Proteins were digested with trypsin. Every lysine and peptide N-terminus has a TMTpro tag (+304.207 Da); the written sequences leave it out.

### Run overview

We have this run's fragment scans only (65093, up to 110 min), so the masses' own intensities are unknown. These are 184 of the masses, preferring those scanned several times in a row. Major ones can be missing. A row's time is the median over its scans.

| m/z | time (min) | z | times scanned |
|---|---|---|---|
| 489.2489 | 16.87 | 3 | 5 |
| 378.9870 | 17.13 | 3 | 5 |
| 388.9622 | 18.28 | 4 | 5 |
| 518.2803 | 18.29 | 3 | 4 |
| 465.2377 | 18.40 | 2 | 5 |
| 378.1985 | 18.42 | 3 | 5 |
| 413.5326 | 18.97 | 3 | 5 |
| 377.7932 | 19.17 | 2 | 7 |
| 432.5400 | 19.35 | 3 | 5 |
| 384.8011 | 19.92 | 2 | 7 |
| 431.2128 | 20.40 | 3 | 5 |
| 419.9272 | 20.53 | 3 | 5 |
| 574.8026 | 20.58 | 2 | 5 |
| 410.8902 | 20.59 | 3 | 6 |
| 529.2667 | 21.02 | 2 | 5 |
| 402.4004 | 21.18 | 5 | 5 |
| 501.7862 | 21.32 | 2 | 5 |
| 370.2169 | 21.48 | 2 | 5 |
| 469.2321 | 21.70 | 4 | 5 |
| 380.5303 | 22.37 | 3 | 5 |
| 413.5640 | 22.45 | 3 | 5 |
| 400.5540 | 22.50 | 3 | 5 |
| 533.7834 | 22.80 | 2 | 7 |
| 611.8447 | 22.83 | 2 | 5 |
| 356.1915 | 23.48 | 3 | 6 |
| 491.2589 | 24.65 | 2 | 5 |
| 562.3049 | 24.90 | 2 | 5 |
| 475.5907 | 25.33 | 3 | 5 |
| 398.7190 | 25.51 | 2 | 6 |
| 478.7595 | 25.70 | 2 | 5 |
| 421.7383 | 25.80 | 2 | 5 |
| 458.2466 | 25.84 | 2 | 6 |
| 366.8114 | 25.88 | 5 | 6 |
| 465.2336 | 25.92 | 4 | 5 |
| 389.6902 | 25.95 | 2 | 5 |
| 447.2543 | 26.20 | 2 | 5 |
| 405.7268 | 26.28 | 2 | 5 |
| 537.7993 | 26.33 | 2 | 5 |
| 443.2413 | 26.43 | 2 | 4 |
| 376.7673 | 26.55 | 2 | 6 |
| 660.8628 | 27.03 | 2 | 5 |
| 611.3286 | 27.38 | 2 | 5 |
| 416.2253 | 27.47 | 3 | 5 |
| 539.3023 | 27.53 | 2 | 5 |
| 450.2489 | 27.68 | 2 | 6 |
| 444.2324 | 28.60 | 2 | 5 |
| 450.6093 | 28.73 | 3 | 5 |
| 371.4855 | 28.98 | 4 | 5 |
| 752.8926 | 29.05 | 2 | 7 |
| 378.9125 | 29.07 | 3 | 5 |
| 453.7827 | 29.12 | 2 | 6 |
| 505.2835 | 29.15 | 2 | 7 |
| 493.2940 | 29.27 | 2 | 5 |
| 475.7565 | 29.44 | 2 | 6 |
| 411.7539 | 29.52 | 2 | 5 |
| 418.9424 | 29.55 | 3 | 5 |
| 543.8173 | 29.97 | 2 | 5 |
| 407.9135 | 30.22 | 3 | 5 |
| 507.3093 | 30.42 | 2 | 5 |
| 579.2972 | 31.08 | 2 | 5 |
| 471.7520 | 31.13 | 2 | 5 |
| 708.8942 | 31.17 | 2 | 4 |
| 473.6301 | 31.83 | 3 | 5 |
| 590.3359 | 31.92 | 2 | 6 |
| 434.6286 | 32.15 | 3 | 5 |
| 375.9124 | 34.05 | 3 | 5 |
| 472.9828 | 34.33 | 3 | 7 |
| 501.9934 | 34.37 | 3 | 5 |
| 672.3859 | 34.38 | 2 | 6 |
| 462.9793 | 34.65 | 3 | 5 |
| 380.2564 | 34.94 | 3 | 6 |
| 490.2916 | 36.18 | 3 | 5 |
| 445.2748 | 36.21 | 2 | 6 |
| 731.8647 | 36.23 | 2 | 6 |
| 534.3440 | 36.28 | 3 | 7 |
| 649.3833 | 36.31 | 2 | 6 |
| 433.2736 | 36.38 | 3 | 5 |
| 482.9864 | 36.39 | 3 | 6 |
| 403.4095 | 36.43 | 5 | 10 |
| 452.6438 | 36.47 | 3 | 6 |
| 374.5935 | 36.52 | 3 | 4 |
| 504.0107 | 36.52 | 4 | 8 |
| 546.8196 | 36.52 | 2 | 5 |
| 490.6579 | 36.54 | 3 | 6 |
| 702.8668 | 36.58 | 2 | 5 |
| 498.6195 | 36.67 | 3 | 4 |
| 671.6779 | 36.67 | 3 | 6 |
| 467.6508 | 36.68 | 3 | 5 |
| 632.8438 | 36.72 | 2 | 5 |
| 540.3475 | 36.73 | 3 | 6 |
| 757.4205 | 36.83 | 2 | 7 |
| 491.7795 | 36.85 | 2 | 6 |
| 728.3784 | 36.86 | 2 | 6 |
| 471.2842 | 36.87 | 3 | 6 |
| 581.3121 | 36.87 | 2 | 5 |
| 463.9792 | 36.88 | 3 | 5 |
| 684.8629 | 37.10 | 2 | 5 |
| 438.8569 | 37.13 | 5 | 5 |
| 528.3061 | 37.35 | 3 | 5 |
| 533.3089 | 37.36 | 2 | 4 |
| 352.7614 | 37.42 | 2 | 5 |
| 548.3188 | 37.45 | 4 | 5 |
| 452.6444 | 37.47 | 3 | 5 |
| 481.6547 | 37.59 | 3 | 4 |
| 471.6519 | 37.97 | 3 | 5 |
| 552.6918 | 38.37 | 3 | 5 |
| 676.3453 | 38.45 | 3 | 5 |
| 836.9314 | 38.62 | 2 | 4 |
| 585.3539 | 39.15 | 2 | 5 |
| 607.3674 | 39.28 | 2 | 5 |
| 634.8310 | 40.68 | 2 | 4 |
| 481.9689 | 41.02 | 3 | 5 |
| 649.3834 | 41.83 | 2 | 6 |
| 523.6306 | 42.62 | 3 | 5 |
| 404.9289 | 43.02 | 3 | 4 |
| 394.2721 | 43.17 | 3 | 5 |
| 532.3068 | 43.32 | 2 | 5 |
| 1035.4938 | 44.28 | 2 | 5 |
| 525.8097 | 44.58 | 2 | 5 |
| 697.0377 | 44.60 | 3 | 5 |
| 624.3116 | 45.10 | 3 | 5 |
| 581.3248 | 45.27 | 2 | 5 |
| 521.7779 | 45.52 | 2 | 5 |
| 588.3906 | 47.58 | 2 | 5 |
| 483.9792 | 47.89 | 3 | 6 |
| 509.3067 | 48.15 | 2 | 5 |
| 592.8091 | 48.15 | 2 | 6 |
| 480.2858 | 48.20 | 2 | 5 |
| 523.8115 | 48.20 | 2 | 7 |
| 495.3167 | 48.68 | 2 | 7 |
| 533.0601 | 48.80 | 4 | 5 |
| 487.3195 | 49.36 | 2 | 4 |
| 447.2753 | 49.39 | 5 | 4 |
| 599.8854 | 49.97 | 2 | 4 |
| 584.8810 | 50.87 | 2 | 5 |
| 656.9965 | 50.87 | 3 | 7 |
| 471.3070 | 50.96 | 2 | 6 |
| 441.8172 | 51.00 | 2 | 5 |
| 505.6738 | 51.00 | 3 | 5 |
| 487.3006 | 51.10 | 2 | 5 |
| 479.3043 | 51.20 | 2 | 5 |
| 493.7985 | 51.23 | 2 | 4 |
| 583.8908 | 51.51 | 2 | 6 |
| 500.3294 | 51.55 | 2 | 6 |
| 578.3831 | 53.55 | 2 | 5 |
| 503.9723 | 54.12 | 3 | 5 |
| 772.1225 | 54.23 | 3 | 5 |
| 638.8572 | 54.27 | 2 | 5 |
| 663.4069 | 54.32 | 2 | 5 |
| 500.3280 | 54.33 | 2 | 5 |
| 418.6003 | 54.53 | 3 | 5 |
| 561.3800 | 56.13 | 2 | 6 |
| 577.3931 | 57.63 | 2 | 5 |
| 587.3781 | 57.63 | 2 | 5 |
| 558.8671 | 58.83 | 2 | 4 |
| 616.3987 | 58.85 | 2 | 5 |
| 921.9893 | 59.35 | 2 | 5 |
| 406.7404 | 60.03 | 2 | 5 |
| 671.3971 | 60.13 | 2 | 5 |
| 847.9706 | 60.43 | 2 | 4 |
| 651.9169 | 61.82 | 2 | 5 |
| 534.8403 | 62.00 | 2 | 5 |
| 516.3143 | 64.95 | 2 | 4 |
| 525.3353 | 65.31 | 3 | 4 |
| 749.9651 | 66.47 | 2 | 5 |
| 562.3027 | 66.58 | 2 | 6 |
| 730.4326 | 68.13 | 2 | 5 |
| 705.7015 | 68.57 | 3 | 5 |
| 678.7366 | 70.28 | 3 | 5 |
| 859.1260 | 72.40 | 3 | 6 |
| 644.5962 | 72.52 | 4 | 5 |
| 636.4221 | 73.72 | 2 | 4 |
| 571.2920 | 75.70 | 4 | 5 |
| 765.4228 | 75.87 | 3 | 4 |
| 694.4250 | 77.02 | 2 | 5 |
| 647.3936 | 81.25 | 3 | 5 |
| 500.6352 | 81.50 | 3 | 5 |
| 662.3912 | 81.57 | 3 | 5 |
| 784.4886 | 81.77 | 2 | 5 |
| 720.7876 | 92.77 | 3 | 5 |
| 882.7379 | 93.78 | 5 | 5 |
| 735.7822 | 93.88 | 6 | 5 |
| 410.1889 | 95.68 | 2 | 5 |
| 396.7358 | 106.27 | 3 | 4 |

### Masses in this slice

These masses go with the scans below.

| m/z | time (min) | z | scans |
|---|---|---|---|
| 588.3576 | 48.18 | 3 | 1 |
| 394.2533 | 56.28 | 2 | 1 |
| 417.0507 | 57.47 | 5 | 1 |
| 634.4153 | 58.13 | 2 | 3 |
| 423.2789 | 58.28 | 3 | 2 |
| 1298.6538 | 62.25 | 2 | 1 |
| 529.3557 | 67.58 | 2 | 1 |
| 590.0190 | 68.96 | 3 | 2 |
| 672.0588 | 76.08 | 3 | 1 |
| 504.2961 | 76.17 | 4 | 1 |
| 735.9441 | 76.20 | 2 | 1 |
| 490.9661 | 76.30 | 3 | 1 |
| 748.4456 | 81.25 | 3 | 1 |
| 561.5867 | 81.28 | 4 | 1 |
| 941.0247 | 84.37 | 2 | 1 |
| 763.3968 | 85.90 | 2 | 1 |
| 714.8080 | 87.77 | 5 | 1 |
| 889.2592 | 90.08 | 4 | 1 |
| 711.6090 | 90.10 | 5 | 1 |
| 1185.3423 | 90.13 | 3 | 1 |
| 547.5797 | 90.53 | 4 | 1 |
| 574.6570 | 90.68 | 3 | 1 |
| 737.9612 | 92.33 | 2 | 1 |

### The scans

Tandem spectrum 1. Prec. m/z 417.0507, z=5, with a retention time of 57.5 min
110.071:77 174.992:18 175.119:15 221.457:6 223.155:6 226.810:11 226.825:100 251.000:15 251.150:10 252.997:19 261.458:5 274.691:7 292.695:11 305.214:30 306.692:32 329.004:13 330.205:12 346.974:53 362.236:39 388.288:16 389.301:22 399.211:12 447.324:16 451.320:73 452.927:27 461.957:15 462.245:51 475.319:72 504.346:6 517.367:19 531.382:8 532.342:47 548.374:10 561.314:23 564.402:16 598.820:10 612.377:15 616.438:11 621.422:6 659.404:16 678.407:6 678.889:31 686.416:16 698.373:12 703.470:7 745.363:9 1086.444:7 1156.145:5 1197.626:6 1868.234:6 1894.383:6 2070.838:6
Marked peaks:
y1 175.119
y3 462.245
y4 561.314
y5 698.373
y8^2 678.889
y8^3 452.927
b1 362.236
b2 475.319
b3 612.377
b3^2 306.692
b7^3 461.957
a2 447.324
internal PEK 659.404
immonium H 110.071
tag ion 305.214
Interpretation: GLHLPEKHVTWR, near certain

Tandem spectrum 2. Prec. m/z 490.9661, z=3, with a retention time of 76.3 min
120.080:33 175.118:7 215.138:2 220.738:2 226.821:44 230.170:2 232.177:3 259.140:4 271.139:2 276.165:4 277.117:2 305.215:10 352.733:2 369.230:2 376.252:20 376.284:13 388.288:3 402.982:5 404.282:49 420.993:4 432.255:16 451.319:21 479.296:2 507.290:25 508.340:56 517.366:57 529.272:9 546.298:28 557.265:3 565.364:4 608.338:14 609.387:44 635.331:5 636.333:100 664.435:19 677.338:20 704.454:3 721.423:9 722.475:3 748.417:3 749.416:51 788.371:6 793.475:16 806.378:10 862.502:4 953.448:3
Marked peaks:
y1 451.319
y2 508.340
y3 609.387
y4 722.475
b1 376.252
b2 507.290
b3 636.333
b4 749.416
b5 862.502
y4-H2O 704.454
y4-H2O^2 352.733
a2 479.296
a3 608.338
a4 721.423
internal LT 215.138
tag ion 305.215
Interpretation: AMELLTGK, near certain
Likely interfering peptide: VLFEMNGVTR (3+, m/z 490.61): y1 175.118, y2 276.165, y4 432.255, b2 517.366, y5 546.298, b3 664.435, y6 677.338, b4 793.475, y7 806.378, y8 953.448

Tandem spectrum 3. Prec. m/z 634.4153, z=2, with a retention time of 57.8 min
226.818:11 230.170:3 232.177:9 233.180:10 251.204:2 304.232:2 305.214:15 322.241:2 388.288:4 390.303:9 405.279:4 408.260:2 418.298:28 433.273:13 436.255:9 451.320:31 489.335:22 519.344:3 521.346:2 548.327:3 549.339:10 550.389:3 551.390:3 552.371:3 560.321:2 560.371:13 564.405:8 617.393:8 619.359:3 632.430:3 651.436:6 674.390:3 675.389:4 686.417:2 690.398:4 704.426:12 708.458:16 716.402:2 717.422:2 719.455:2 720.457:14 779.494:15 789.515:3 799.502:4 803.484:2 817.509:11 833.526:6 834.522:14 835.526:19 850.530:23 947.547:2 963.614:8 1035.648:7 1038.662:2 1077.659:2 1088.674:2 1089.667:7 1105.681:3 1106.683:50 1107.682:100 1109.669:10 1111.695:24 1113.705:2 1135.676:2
Marked peaks:
y1 451.320
y2 564.405
y3 651.436
y4 708.458
y5 779.494
y6 850.530
b1 418.298
b2 489.335
b3 560.371
b4 617.393
b5 704.426
b6 817.509
b5-H2O 686.417
b6-H2O 799.502
a1 390.303
a6 789.515
tag ion 305.214
Interpretation: LAAGSLK, near certain

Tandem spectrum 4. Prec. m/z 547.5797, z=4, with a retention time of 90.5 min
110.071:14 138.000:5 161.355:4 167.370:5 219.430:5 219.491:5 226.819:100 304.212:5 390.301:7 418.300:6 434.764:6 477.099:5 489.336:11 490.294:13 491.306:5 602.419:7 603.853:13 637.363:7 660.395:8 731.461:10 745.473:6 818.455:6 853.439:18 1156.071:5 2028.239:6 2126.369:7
Marked peaks:
y2^2 304.212
y7^2 603.853
y8^2 660.395
b2 489.336
b3 602.419
b4 731.461
b5^2 434.764
b6^2 491.306
immonium H 110.071
Interpretation: ALLEHLIDELEKR, near certain

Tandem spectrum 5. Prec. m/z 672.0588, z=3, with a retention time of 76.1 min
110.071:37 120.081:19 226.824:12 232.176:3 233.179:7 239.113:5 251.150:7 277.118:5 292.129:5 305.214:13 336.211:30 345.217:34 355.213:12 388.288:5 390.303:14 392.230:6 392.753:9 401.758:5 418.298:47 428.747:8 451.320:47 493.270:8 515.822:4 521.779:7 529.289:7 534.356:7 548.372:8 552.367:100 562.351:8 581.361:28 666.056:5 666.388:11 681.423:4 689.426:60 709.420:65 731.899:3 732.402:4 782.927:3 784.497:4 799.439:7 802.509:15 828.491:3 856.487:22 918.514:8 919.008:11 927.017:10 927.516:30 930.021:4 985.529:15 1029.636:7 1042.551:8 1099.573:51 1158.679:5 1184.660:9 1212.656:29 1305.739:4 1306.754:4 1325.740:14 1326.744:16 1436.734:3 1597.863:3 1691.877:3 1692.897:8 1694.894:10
Marked peaks:
y1 451.320
y2 552.367
y3 689.426
y3^2 345.217
y4 802.509
y4^2 401.758
y7 1029.636
y8 1158.679
y9 1305.739
b1 418.298
b2 581.361
b3 709.420
b4 856.487
b5 985.529
b6 1042.551
b7 1099.573
b8 1212.656
b9 1325.740
b10^2 731.899
y2-H2O 534.356
y3-H2O^2 336.211
y4-H2O 784.497
y4-H2O^2 392.753
a1 390.303
a3 681.423
a4 828.491
a8 1184.660
precursor-H2O^3 666.056
precursor-NH3^3 666.388
internal HT 239.113
internal LH 251.150
internal FE 277.118
internal YQ 292.129
immonium H 110.071
immonium F 120.081
tag ion 305.214
b10^2+i 732.402
b9+i 1326.744
Interpretation: IYQFEGGLLHTK, near certain

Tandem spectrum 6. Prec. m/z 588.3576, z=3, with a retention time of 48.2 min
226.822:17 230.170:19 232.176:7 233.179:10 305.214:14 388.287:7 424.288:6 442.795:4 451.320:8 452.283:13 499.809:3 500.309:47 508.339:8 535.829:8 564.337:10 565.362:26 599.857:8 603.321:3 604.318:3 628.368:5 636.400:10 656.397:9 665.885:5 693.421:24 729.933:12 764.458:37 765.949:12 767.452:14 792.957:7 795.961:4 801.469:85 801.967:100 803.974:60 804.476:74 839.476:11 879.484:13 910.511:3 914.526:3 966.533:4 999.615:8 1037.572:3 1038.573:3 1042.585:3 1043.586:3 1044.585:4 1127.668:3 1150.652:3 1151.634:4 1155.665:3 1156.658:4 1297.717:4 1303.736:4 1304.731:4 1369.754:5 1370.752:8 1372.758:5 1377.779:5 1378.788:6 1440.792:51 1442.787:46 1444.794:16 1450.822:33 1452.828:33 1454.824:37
Marked peaks:
y1 451.320
y2 508.339
y3 565.362
y4 636.400
y5 693.421
y6 764.458
y7 879.484
y8^2 656.397
b1 452.283
b2^2 442.795
b3 999.615
b3^2 500.309
b4^2 535.829
b5 1127.668
b5^2 564.337
b6^2 599.857
b7^2 628.368
a1 424.288
tag ion 305.214
Interpretation: FKDAGAGGK, near certain

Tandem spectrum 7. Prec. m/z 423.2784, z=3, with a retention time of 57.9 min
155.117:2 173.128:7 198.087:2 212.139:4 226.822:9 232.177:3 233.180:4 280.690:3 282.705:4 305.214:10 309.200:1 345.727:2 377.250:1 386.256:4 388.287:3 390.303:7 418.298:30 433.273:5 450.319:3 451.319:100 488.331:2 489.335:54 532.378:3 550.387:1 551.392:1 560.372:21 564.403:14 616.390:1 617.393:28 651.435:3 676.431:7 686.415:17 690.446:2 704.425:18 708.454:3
Same neutral mass as scan 3, in a different charge state and at about the same time. The peaks in common include that scan's b2, b3, b4, b5, y1, y2, y3 and y4.
Marked peaks:
y1 451.319
y2 564.403
y2^2 282.705
y3 651.435
y4 708.454
b1 418.298
b2 489.335
b3 560.372
b4 617.393
b5 704.425
y4-H2O 690.446
y4-H2O^2 345.727
b5-H2O 686.415
a1 390.303
a3 532.378
a5 676.431
tag ion 305.214
Interpretation: LAAGSLK, near certain

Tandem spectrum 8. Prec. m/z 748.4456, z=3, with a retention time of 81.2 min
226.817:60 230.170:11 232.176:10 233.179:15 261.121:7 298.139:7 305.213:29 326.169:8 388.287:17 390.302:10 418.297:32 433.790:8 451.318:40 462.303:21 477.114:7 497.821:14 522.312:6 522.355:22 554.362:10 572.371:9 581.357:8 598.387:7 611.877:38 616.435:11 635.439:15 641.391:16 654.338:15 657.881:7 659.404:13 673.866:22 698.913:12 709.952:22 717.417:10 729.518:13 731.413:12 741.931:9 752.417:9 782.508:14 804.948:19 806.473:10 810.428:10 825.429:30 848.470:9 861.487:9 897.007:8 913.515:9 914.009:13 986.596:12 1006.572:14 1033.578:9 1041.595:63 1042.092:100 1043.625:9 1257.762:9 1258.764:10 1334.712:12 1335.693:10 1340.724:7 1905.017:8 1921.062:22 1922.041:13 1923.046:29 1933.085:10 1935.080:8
Marked peaks:
y1 451.318
y2 522.355
y3 635.439
y4 782.508
y6 986.596
y7^2 709.952
y10^2 913.515
b1 418.297
b2 581.357
b4 825.429
b6^2 657.881
b7^2 731.413
b8^2 804.948
b9^2 861.487
b10^2 897.007
a1 390.302
tag ion 305.213
y10^2+i 914.009
Interpretation: LYEDKGFFLAK, near certain

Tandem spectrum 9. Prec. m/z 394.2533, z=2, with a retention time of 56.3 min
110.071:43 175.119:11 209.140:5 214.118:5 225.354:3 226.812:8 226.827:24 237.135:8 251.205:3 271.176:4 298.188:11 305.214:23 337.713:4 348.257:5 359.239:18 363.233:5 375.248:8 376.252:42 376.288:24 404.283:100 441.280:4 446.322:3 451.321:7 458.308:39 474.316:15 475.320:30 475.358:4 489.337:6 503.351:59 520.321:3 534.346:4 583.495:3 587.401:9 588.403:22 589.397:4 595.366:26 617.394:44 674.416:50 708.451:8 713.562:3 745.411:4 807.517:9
Marked peaks: no ion series assigned
Interpretation: unassigned
Some peaks fit a peptide that may have been co-isolated: AVLHVALR (3+, m/z 394.93): y1 175.119, y3 359.239, y4 458.308, b2 475.320, b3 588.403, y5 595.366, y6 708.451, y7 807.517

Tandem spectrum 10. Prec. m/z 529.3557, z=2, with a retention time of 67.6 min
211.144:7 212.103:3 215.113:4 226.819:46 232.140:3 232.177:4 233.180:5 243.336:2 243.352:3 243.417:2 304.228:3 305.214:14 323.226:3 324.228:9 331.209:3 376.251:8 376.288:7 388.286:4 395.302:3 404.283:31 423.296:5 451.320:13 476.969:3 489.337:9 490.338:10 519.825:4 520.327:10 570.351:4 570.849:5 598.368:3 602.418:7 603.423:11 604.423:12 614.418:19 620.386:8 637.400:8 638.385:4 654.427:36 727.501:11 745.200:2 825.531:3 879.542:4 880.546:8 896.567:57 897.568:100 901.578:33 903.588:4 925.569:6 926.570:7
Marked peaks:
y2 232.140
y3 331.209
y6 654.427
b1 404.283
b3 614.418
b4 727.501
y2-NH3 215.113
y6-NH3 637.400
a1 376.288
internal PLI 324.228
internal PLIV 423.296
tag ion 305.214
Interpretation: VPLIVGR, very likely

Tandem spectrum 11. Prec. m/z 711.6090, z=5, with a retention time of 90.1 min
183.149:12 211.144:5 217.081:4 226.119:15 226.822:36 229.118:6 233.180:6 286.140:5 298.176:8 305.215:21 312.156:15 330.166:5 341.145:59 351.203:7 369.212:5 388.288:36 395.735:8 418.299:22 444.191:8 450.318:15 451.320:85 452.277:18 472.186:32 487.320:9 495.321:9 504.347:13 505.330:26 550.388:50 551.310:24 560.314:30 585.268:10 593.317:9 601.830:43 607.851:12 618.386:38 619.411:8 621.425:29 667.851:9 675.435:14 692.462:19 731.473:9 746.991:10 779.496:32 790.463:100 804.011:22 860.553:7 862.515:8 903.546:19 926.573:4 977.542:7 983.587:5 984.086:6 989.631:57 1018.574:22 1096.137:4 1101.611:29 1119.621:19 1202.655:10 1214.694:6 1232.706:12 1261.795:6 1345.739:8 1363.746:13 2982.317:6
Marked peaks:
y1 451.320
y2 550.388
y3 621.425
y4 692.462
y5 779.496
y7 989.631
y7^2 495.321
y9^2 746.991
y10^2 804.011
y11^2 860.553
y13^2 983.587
y15^2 1096.137
b1 418.299
b2 505.330
b4 675.435
b5 790.463
b6 903.546
b7 1018.574
b8 1119.621
b9 1232.706
b10 1363.746
b2-H2O 487.320
b8-H2O 1101.611
b9-H2O 1214.694
b10-H2O 1345.739
internal PI-CO 183.149
internal PI 211.144
internal DT 217.081
internal PQ 226.119
internal DL 229.118
internal LGD 286.140
internal PIS 298.176
internal LDT-H2O 312.156
internal LDT 330.166
internal PQD 341.145
internal PISA 369.212
internal MPQD 472.186
internal AK 504.347
internal PQDMI 585.268
internal NAK 618.386
internal INAK 731.473
tag ion 305.215
y13^2+i 984.086
Interpretation: LSLGDLDTLMPQDMINAKPISAAVK, near certain

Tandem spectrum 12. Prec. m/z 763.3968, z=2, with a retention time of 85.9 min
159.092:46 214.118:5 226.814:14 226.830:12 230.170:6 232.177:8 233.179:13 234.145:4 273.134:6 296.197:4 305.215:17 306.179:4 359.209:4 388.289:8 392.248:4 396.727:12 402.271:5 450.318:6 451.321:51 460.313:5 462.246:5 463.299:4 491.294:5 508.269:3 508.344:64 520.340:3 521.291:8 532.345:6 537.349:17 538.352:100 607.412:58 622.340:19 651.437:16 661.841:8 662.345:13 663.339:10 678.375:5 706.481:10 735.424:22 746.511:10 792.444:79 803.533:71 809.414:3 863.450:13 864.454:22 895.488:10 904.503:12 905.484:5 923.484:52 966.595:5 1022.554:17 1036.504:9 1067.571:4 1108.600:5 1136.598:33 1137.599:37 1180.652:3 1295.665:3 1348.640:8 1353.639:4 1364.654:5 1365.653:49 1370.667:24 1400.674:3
Marked peaks:
y3 508.269
y6 863.450
b1 491.294
b3 663.339
a1 463.299
immonium W 159.092
tag ion 305.215
Interpretation: WGDIQNFWR, very likely
Likely interfering peptide: SETLGMVNWYPVVGK (3+, m/z 763.43): y1 451.321, y2 508.344, b2 521.291, y3 607.412, b3 622.340, y4 706.481, b4 735.424, b5 792.444, y5 803.533, b6 923.484, y6 966.595, b7 1022.554, b8 1136.598

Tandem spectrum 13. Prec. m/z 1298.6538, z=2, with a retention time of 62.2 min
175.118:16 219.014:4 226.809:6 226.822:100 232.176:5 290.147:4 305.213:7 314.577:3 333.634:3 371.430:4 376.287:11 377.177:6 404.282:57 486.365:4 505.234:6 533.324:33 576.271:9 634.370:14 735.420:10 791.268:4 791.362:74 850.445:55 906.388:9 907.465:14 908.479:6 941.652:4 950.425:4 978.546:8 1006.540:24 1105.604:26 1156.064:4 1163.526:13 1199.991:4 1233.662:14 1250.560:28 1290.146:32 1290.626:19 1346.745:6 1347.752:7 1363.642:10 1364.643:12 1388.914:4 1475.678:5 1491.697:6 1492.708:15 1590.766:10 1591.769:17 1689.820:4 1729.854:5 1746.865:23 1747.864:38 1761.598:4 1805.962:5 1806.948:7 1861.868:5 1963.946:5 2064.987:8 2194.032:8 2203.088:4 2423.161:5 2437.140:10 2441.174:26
Marked peaks:
y1 175.118
y2 290.147
y3 377.177
y4 505.234
y5 576.271
y7 791.362
y8 906.388
y11 1163.526
y12 1250.560
y13 1363.642
y14 1491.697
y15 1590.766
y17 1746.865
y18 1861.868
b1 404.282
b2 533.324
b3 634.370
b4 735.420
b5 850.445
b6 907.465
b7 1006.540
b8 1105.604
b9 1233.662
b10 1346.745
b19-NH3 2203.088
a1 376.287
a7 978.546
precursor-NH3^2 1290.146
tag ion 305.213
b10+i 1347.752
y13+i 1364.643
y15+i 1591.769
y17+i 1747.864
Interpretation: VETTDGVVQLSGTVDSQAQSDR, near certain

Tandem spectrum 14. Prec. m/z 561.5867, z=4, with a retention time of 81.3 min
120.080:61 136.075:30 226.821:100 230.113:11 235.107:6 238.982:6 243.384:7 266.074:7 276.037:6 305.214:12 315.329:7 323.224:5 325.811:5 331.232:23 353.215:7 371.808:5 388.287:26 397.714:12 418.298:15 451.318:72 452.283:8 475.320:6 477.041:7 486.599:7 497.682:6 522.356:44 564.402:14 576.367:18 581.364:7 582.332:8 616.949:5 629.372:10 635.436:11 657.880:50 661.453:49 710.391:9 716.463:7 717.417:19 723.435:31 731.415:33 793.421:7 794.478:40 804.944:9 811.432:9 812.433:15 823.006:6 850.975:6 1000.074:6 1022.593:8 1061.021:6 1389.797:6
The same neutral mass as scan 8, in a different charge state and at about the same time. Shared peaks include that scan's b1, b2, b6^2, b7^2, b8^2, y1, y2 and y3.
Marked peaks:
y1 451.318
y2 522.356
y3 635.436
b1 418.298
b2 581.364
b3 710.391
b5^2 629.372
b6^2 657.880
b7^2 731.415
b8^2 804.944
immonium F 120.080
immonium Y 136.075
tag ion 305.214
Interpretation: LYEDKGFFLAK, near certain

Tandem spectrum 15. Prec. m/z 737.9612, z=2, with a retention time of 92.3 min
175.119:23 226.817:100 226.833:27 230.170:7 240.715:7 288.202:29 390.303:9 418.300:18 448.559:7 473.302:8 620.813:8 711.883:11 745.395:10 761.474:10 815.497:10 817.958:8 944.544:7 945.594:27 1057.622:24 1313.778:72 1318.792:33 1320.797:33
Marked peaks:
y1 175.119
y2 288.202
y7 815.497
y8 944.544
y9 1057.622
b1 418.300
b4 761.474
b6 945.594
a1 390.303
Interpretation: LLETLAIELR, near certain

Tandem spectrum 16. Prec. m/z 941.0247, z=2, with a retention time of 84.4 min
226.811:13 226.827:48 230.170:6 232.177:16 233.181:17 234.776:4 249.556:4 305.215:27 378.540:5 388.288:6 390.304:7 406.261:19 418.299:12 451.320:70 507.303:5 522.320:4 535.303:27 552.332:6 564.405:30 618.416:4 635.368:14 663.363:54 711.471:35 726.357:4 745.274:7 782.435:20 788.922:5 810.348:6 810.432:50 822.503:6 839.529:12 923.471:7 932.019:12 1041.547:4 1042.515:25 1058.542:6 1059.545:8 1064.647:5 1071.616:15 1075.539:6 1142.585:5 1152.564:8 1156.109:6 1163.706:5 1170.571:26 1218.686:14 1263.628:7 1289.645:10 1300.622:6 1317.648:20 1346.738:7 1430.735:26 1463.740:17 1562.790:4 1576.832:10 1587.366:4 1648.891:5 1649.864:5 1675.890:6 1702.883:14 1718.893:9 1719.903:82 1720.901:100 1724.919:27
Marked peaks:
y1 451.320
y2 564.405
y3 711.471
y4 839.529
y6 1071.616
y7 1218.686
y8 1346.738
b1 406.261
b2 535.303
b3 663.363
b4 810.432
b6 1042.515
b7 1170.571
b8 1317.648
b9 1430.735
y4-NH3 822.503
b7-H2O 1152.564
b8-NH3 1300.622
a3 635.368
a4 782.435
a7 1142.585
a8 1289.645
precursor-H2O^2 932.019
tag ion 305.215
Interpretation: TEQFMTQFLK, near certain

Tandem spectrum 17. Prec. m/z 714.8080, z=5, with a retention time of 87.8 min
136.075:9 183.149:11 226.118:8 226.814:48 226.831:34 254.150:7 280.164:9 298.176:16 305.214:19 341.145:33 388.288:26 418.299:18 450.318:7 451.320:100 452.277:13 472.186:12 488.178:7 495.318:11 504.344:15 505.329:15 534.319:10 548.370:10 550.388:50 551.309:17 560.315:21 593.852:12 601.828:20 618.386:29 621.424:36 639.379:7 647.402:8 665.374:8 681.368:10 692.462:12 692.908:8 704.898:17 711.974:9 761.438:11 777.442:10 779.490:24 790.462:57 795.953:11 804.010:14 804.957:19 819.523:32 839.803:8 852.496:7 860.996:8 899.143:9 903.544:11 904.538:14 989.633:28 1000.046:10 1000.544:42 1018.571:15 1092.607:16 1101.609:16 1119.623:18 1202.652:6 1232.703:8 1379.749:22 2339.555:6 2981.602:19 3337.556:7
Compared with scan 11, this peptide measures about 15.99 Da heavier. The peaks in common include scan 11's y1, y2, y3, y4, y5, y7, y7^2 and y10^2. Shifted by that mass: that scan's b10 to 1379.749.
Marked peaks:
y1 451.320
y2 550.388
y3 621.424
y4 692.462
y5 779.490
y7 989.633
y7^2 495.318
y10^2 804.010
b1 418.299
b2 505.329
b5 790.462
b6 903.544
b7 1018.571
b8 1119.623
b9 1232.703
b10 1379.749
b8-H2O 1101.609
internal PQ 226.118
internal PIS-H2O 280.164
internal PIS 298.176
internal PQD 341.145
internal PQDM 472.186
internal M[Oxidation]PQD 488.178
internal AK 504.344
internal NAK 618.386
tag ion 305.214
Interpretation: LSLGDLDTLM[Oxidation]PQDMINAKPISAAVK, very likely; else LSLGDLDTLMPQDM[Oxidation]INAKPISAAVK, long shot
Too few site-determining ions to place the modification firmly.

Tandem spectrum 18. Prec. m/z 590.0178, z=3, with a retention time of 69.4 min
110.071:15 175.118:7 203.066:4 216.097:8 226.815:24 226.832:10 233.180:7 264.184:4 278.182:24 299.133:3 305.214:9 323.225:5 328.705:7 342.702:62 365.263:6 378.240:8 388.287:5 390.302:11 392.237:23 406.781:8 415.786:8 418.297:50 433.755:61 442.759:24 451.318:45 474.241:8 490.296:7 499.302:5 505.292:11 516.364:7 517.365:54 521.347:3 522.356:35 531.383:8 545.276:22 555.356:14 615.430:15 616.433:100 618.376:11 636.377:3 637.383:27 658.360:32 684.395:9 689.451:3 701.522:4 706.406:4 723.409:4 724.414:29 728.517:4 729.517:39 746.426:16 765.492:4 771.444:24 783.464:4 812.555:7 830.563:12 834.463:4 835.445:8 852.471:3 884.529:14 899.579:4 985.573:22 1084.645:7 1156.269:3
Marked peaks:
y1 175.118
y4 474.241
y5 545.276
y6 658.360
y7 771.444
y9 985.573
y10 1084.645
b1 418.297
b2 555.356
b2^2 278.182
b3 684.395
b3^2 342.702
b4 783.464
b4^2 392.237
b5^2 442.759
b6^2 499.302
b5-H2O^2 433.755
b6-H2O^2 490.296
a1 390.302
immonium H 110.071
tag ion 305.214
Interpretation: IHEVTLILANGQR, near certain
Likely interfering peptide: LVVLTSQSDAK (3+, m/z 590.36): y1 451.318, b2 517.365, y2 522.356, b3 616.433, y3 637.383, y4 724.414, b4 729.517, b5 830.563, y5 852.471

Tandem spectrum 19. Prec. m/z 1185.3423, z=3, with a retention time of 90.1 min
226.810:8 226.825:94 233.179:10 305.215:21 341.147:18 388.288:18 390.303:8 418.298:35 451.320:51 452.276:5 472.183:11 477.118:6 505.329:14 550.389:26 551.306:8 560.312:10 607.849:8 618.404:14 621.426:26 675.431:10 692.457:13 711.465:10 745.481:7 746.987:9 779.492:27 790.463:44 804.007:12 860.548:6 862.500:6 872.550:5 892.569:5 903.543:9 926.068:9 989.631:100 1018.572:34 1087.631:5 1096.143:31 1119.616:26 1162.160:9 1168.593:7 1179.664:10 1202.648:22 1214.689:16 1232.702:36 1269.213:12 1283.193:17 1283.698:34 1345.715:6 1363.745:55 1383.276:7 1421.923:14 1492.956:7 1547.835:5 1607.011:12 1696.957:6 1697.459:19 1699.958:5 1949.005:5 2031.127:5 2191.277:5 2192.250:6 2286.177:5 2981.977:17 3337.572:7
The same neutral mass as scan 11, at another charge and at about the same time. Recurring here: that scan's y3, y4, y5, y7, y9^2, y10^2, y11^2 and y15^2.
Marked peaks:
y1 451.320
y2 550.389
y3 621.426
y4 692.457
y5 779.492
y6 892.569
y7 989.631
y8 1421.923
y8^2 711.465
y9 1492.956
y9^2 746.987
y10 1607.011
y10^2 804.007
y11^2 860.548
y12^2 926.068
y15 2191.277
y15^2 1096.143
b1 418.298
b2 505.329
b3 618.404
b4 675.431
b5 790.463
b6 903.543
b7 1018.572
b8 1119.616
b9 1232.702
b10 1363.745
b18^2 1283.193
y15-NH3^2 1087.631
b9-H2O 1214.689
b10-H2O 1345.715
a1 390.303
precursor-NH3^3 1179.664
internal PQD 341.147
internal MPQD 472.183
tag ion 305.215
b18^2+i 1283.698
Interpretation: LSLGDLDTLMPQDMINAKPISAAVK, near certain

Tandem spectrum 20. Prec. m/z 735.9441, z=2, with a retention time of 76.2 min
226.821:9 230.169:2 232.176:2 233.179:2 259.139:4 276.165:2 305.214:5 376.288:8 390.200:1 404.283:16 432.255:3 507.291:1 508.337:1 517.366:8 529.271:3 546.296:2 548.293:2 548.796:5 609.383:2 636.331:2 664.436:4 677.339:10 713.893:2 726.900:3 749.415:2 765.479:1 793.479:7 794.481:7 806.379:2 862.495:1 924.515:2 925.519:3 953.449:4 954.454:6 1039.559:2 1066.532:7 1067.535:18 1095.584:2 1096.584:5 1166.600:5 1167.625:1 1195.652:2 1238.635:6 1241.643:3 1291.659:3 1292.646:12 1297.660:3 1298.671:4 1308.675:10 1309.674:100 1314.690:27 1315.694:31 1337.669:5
Same neutral mass as scan 2, at another charge and at about the same time. The peaks in common include that scan's b2, b3, b4, b5, y2 and y3.
Marked peaks:
y2 508.337
y3 609.383
b2 507.291
b3 636.331
b4 749.415
b5 862.495
tag ion 305.214
Interpretation: AMELLTGK, very likely
Likely interfering peptide: VLFEMNGVTR (2+, m/z 735.41): y2 276.165, y4 432.255, b2 517.366, y5 546.296, y6 677.339, y7 806.379, b5 924.515, y8 953.449, y9 1066.532

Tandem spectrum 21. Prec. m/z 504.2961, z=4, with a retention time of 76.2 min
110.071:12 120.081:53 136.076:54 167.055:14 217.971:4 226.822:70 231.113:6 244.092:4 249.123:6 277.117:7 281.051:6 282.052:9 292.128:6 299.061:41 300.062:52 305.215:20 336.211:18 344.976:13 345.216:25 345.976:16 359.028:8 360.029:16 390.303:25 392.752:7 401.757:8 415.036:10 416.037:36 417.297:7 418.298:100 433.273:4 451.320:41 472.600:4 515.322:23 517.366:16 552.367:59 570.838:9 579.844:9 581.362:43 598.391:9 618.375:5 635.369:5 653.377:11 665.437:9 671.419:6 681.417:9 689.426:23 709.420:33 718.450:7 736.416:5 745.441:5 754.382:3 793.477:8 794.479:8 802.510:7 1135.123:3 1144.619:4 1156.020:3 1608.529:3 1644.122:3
Same neutral mass as scan 5, in a different charge state and at about the same time. Recurring here: scan 5's b2, b3, y1, y2, y3, y3^2, y4 and y4^2.
Marked peaks:
y1 451.320
y2 552.367
y3 689.426
y3^2 345.216
y4 802.510
y4^2 401.757
y7^2 515.322
y8^2 579.844
y9^2 653.377
b1 418.298
b2 581.362
b3 709.420
y3-H2O 671.419
y3-H2O^2 336.211
y4-H2O^2 392.752
y8-H2O^2 570.838
a1 390.303
internal EGG 244.092
internal FE-CO 249.123
internal FE 277.117
internal YQ 292.128
immonium H 110.071
immonium F 120.081
immonium Y 136.076
tag ion 305.215
Interpretation: IYQFEGGLLHTK, near certain

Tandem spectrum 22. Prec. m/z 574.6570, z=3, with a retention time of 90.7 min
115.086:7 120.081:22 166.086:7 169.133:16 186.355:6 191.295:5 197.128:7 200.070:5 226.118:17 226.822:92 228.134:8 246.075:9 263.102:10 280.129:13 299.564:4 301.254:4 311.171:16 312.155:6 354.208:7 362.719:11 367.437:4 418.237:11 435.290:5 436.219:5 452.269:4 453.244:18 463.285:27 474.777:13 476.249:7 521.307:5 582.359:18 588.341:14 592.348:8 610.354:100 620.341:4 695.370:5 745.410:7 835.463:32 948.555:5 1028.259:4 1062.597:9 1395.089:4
Marked peaks:
y1 166.086
y2 280.129
y4 476.249
b2 463.285
b3 610.354
b5 835.463
b6 948.555
b7 1062.597
y2-NH3 263.102
b3-H2O 592.348
a2 435.290
a3 582.359
internal PV-CO 169.133
internal PV 197.128
internal PQ 226.118
internal LN 228.134
internal PVN 311.171
internal PQLN 453.244
immonium F 120.081
Interpretation: GTFPQLNLAPVNF, near certain

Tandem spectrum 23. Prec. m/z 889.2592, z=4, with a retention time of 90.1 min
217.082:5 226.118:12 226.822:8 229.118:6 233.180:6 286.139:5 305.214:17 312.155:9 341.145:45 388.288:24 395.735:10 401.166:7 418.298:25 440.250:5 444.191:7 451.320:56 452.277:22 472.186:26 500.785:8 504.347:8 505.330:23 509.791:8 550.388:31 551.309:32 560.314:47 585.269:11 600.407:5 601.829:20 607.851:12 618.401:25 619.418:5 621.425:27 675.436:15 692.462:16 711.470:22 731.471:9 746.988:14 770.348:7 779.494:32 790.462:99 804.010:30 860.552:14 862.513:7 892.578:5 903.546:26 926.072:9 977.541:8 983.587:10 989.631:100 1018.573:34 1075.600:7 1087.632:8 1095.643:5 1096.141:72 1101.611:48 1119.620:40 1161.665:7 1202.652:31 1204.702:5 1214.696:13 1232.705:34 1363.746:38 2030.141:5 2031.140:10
The same neutral mass as scan 11, at another charge and at about the same time. Shared peaks include scan 11's y4, y5, y7, y9^2, y10^2, y11^2, y13^2 and y15^2.
Marked peaks:
y1 451.320
y2 550.388
y3 621.425
y4 692.462
y5 779.494
y6 892.578
y7 989.631
y8^2 711.470
y9^2 746.988
y10^2 804.010
y11^2 860.552
y12^2 926.072
y13^2 983.587
y15^2 1096.141
y16^2 1161.665
b1 418.298
b2 505.330
b4 675.436
b5 790.462
b6 903.546
b7 1018.573
b8 1119.620
b9 1232.705
b10 1363.746
y15-NH3^2 1087.632
b3-H2O 600.407
b8-H2O 1101.611
b9-H2O 1214.696
internal DT 217.082
internal PQ 226.118
internal DL 229.118
internal LGD 286.139
internal PQD 341.145
internal GDLD 401.166
internal PISAA 440.250
internal MPQD 472.186
internal AK 504.347
internal PQDMI 585.269
internal INAK 731.471
tag ion 305.214
Interpretation: LSLGDLDTLMPQDMINAKPISAAVK, near certain

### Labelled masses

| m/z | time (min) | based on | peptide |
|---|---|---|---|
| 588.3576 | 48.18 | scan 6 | FKDAGAGGK |
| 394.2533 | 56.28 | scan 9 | unassigned |
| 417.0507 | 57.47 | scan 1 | GLHLPEKHVTWR |
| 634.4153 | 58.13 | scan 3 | LAAGSLK |
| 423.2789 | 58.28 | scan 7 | LAAGSLK |
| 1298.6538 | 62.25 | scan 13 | VETTDGVVQLSGTVDSQAQSDR |
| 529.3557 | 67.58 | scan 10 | VPLIVGR |
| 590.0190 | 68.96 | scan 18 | IHEVTLILANGQR |
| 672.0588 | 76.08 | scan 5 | IYQFEGGLLHTK |
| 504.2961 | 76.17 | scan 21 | IYQFEGGLLHTK |
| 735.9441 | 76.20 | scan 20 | AMELLTGK |
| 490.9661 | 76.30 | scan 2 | AMELLTGK |
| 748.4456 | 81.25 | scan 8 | LYEDKGFFLAK |
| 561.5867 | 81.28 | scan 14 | LYEDKGFFLAK |
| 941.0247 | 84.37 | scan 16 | TEQFMTQFLK |
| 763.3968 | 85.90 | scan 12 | WGDIQNFWR |
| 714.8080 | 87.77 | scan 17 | LSLGDLDTLM[Oxidation]PQDMINAKPISAAVK (site uncertain) |
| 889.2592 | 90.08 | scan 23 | LSLGDLDTLMPQDMINAKPISAAVK |
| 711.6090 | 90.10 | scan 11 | LSLGDLDTLMPQDMINAKPISAAVK |
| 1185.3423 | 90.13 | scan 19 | LSLGDLDTLMPQDMINAKPISAAVK |
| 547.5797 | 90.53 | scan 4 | ALLEHLIDELEKR |
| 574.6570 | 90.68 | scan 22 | GTFPQLNLAPVNF |
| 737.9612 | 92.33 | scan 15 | LLETLAIELR |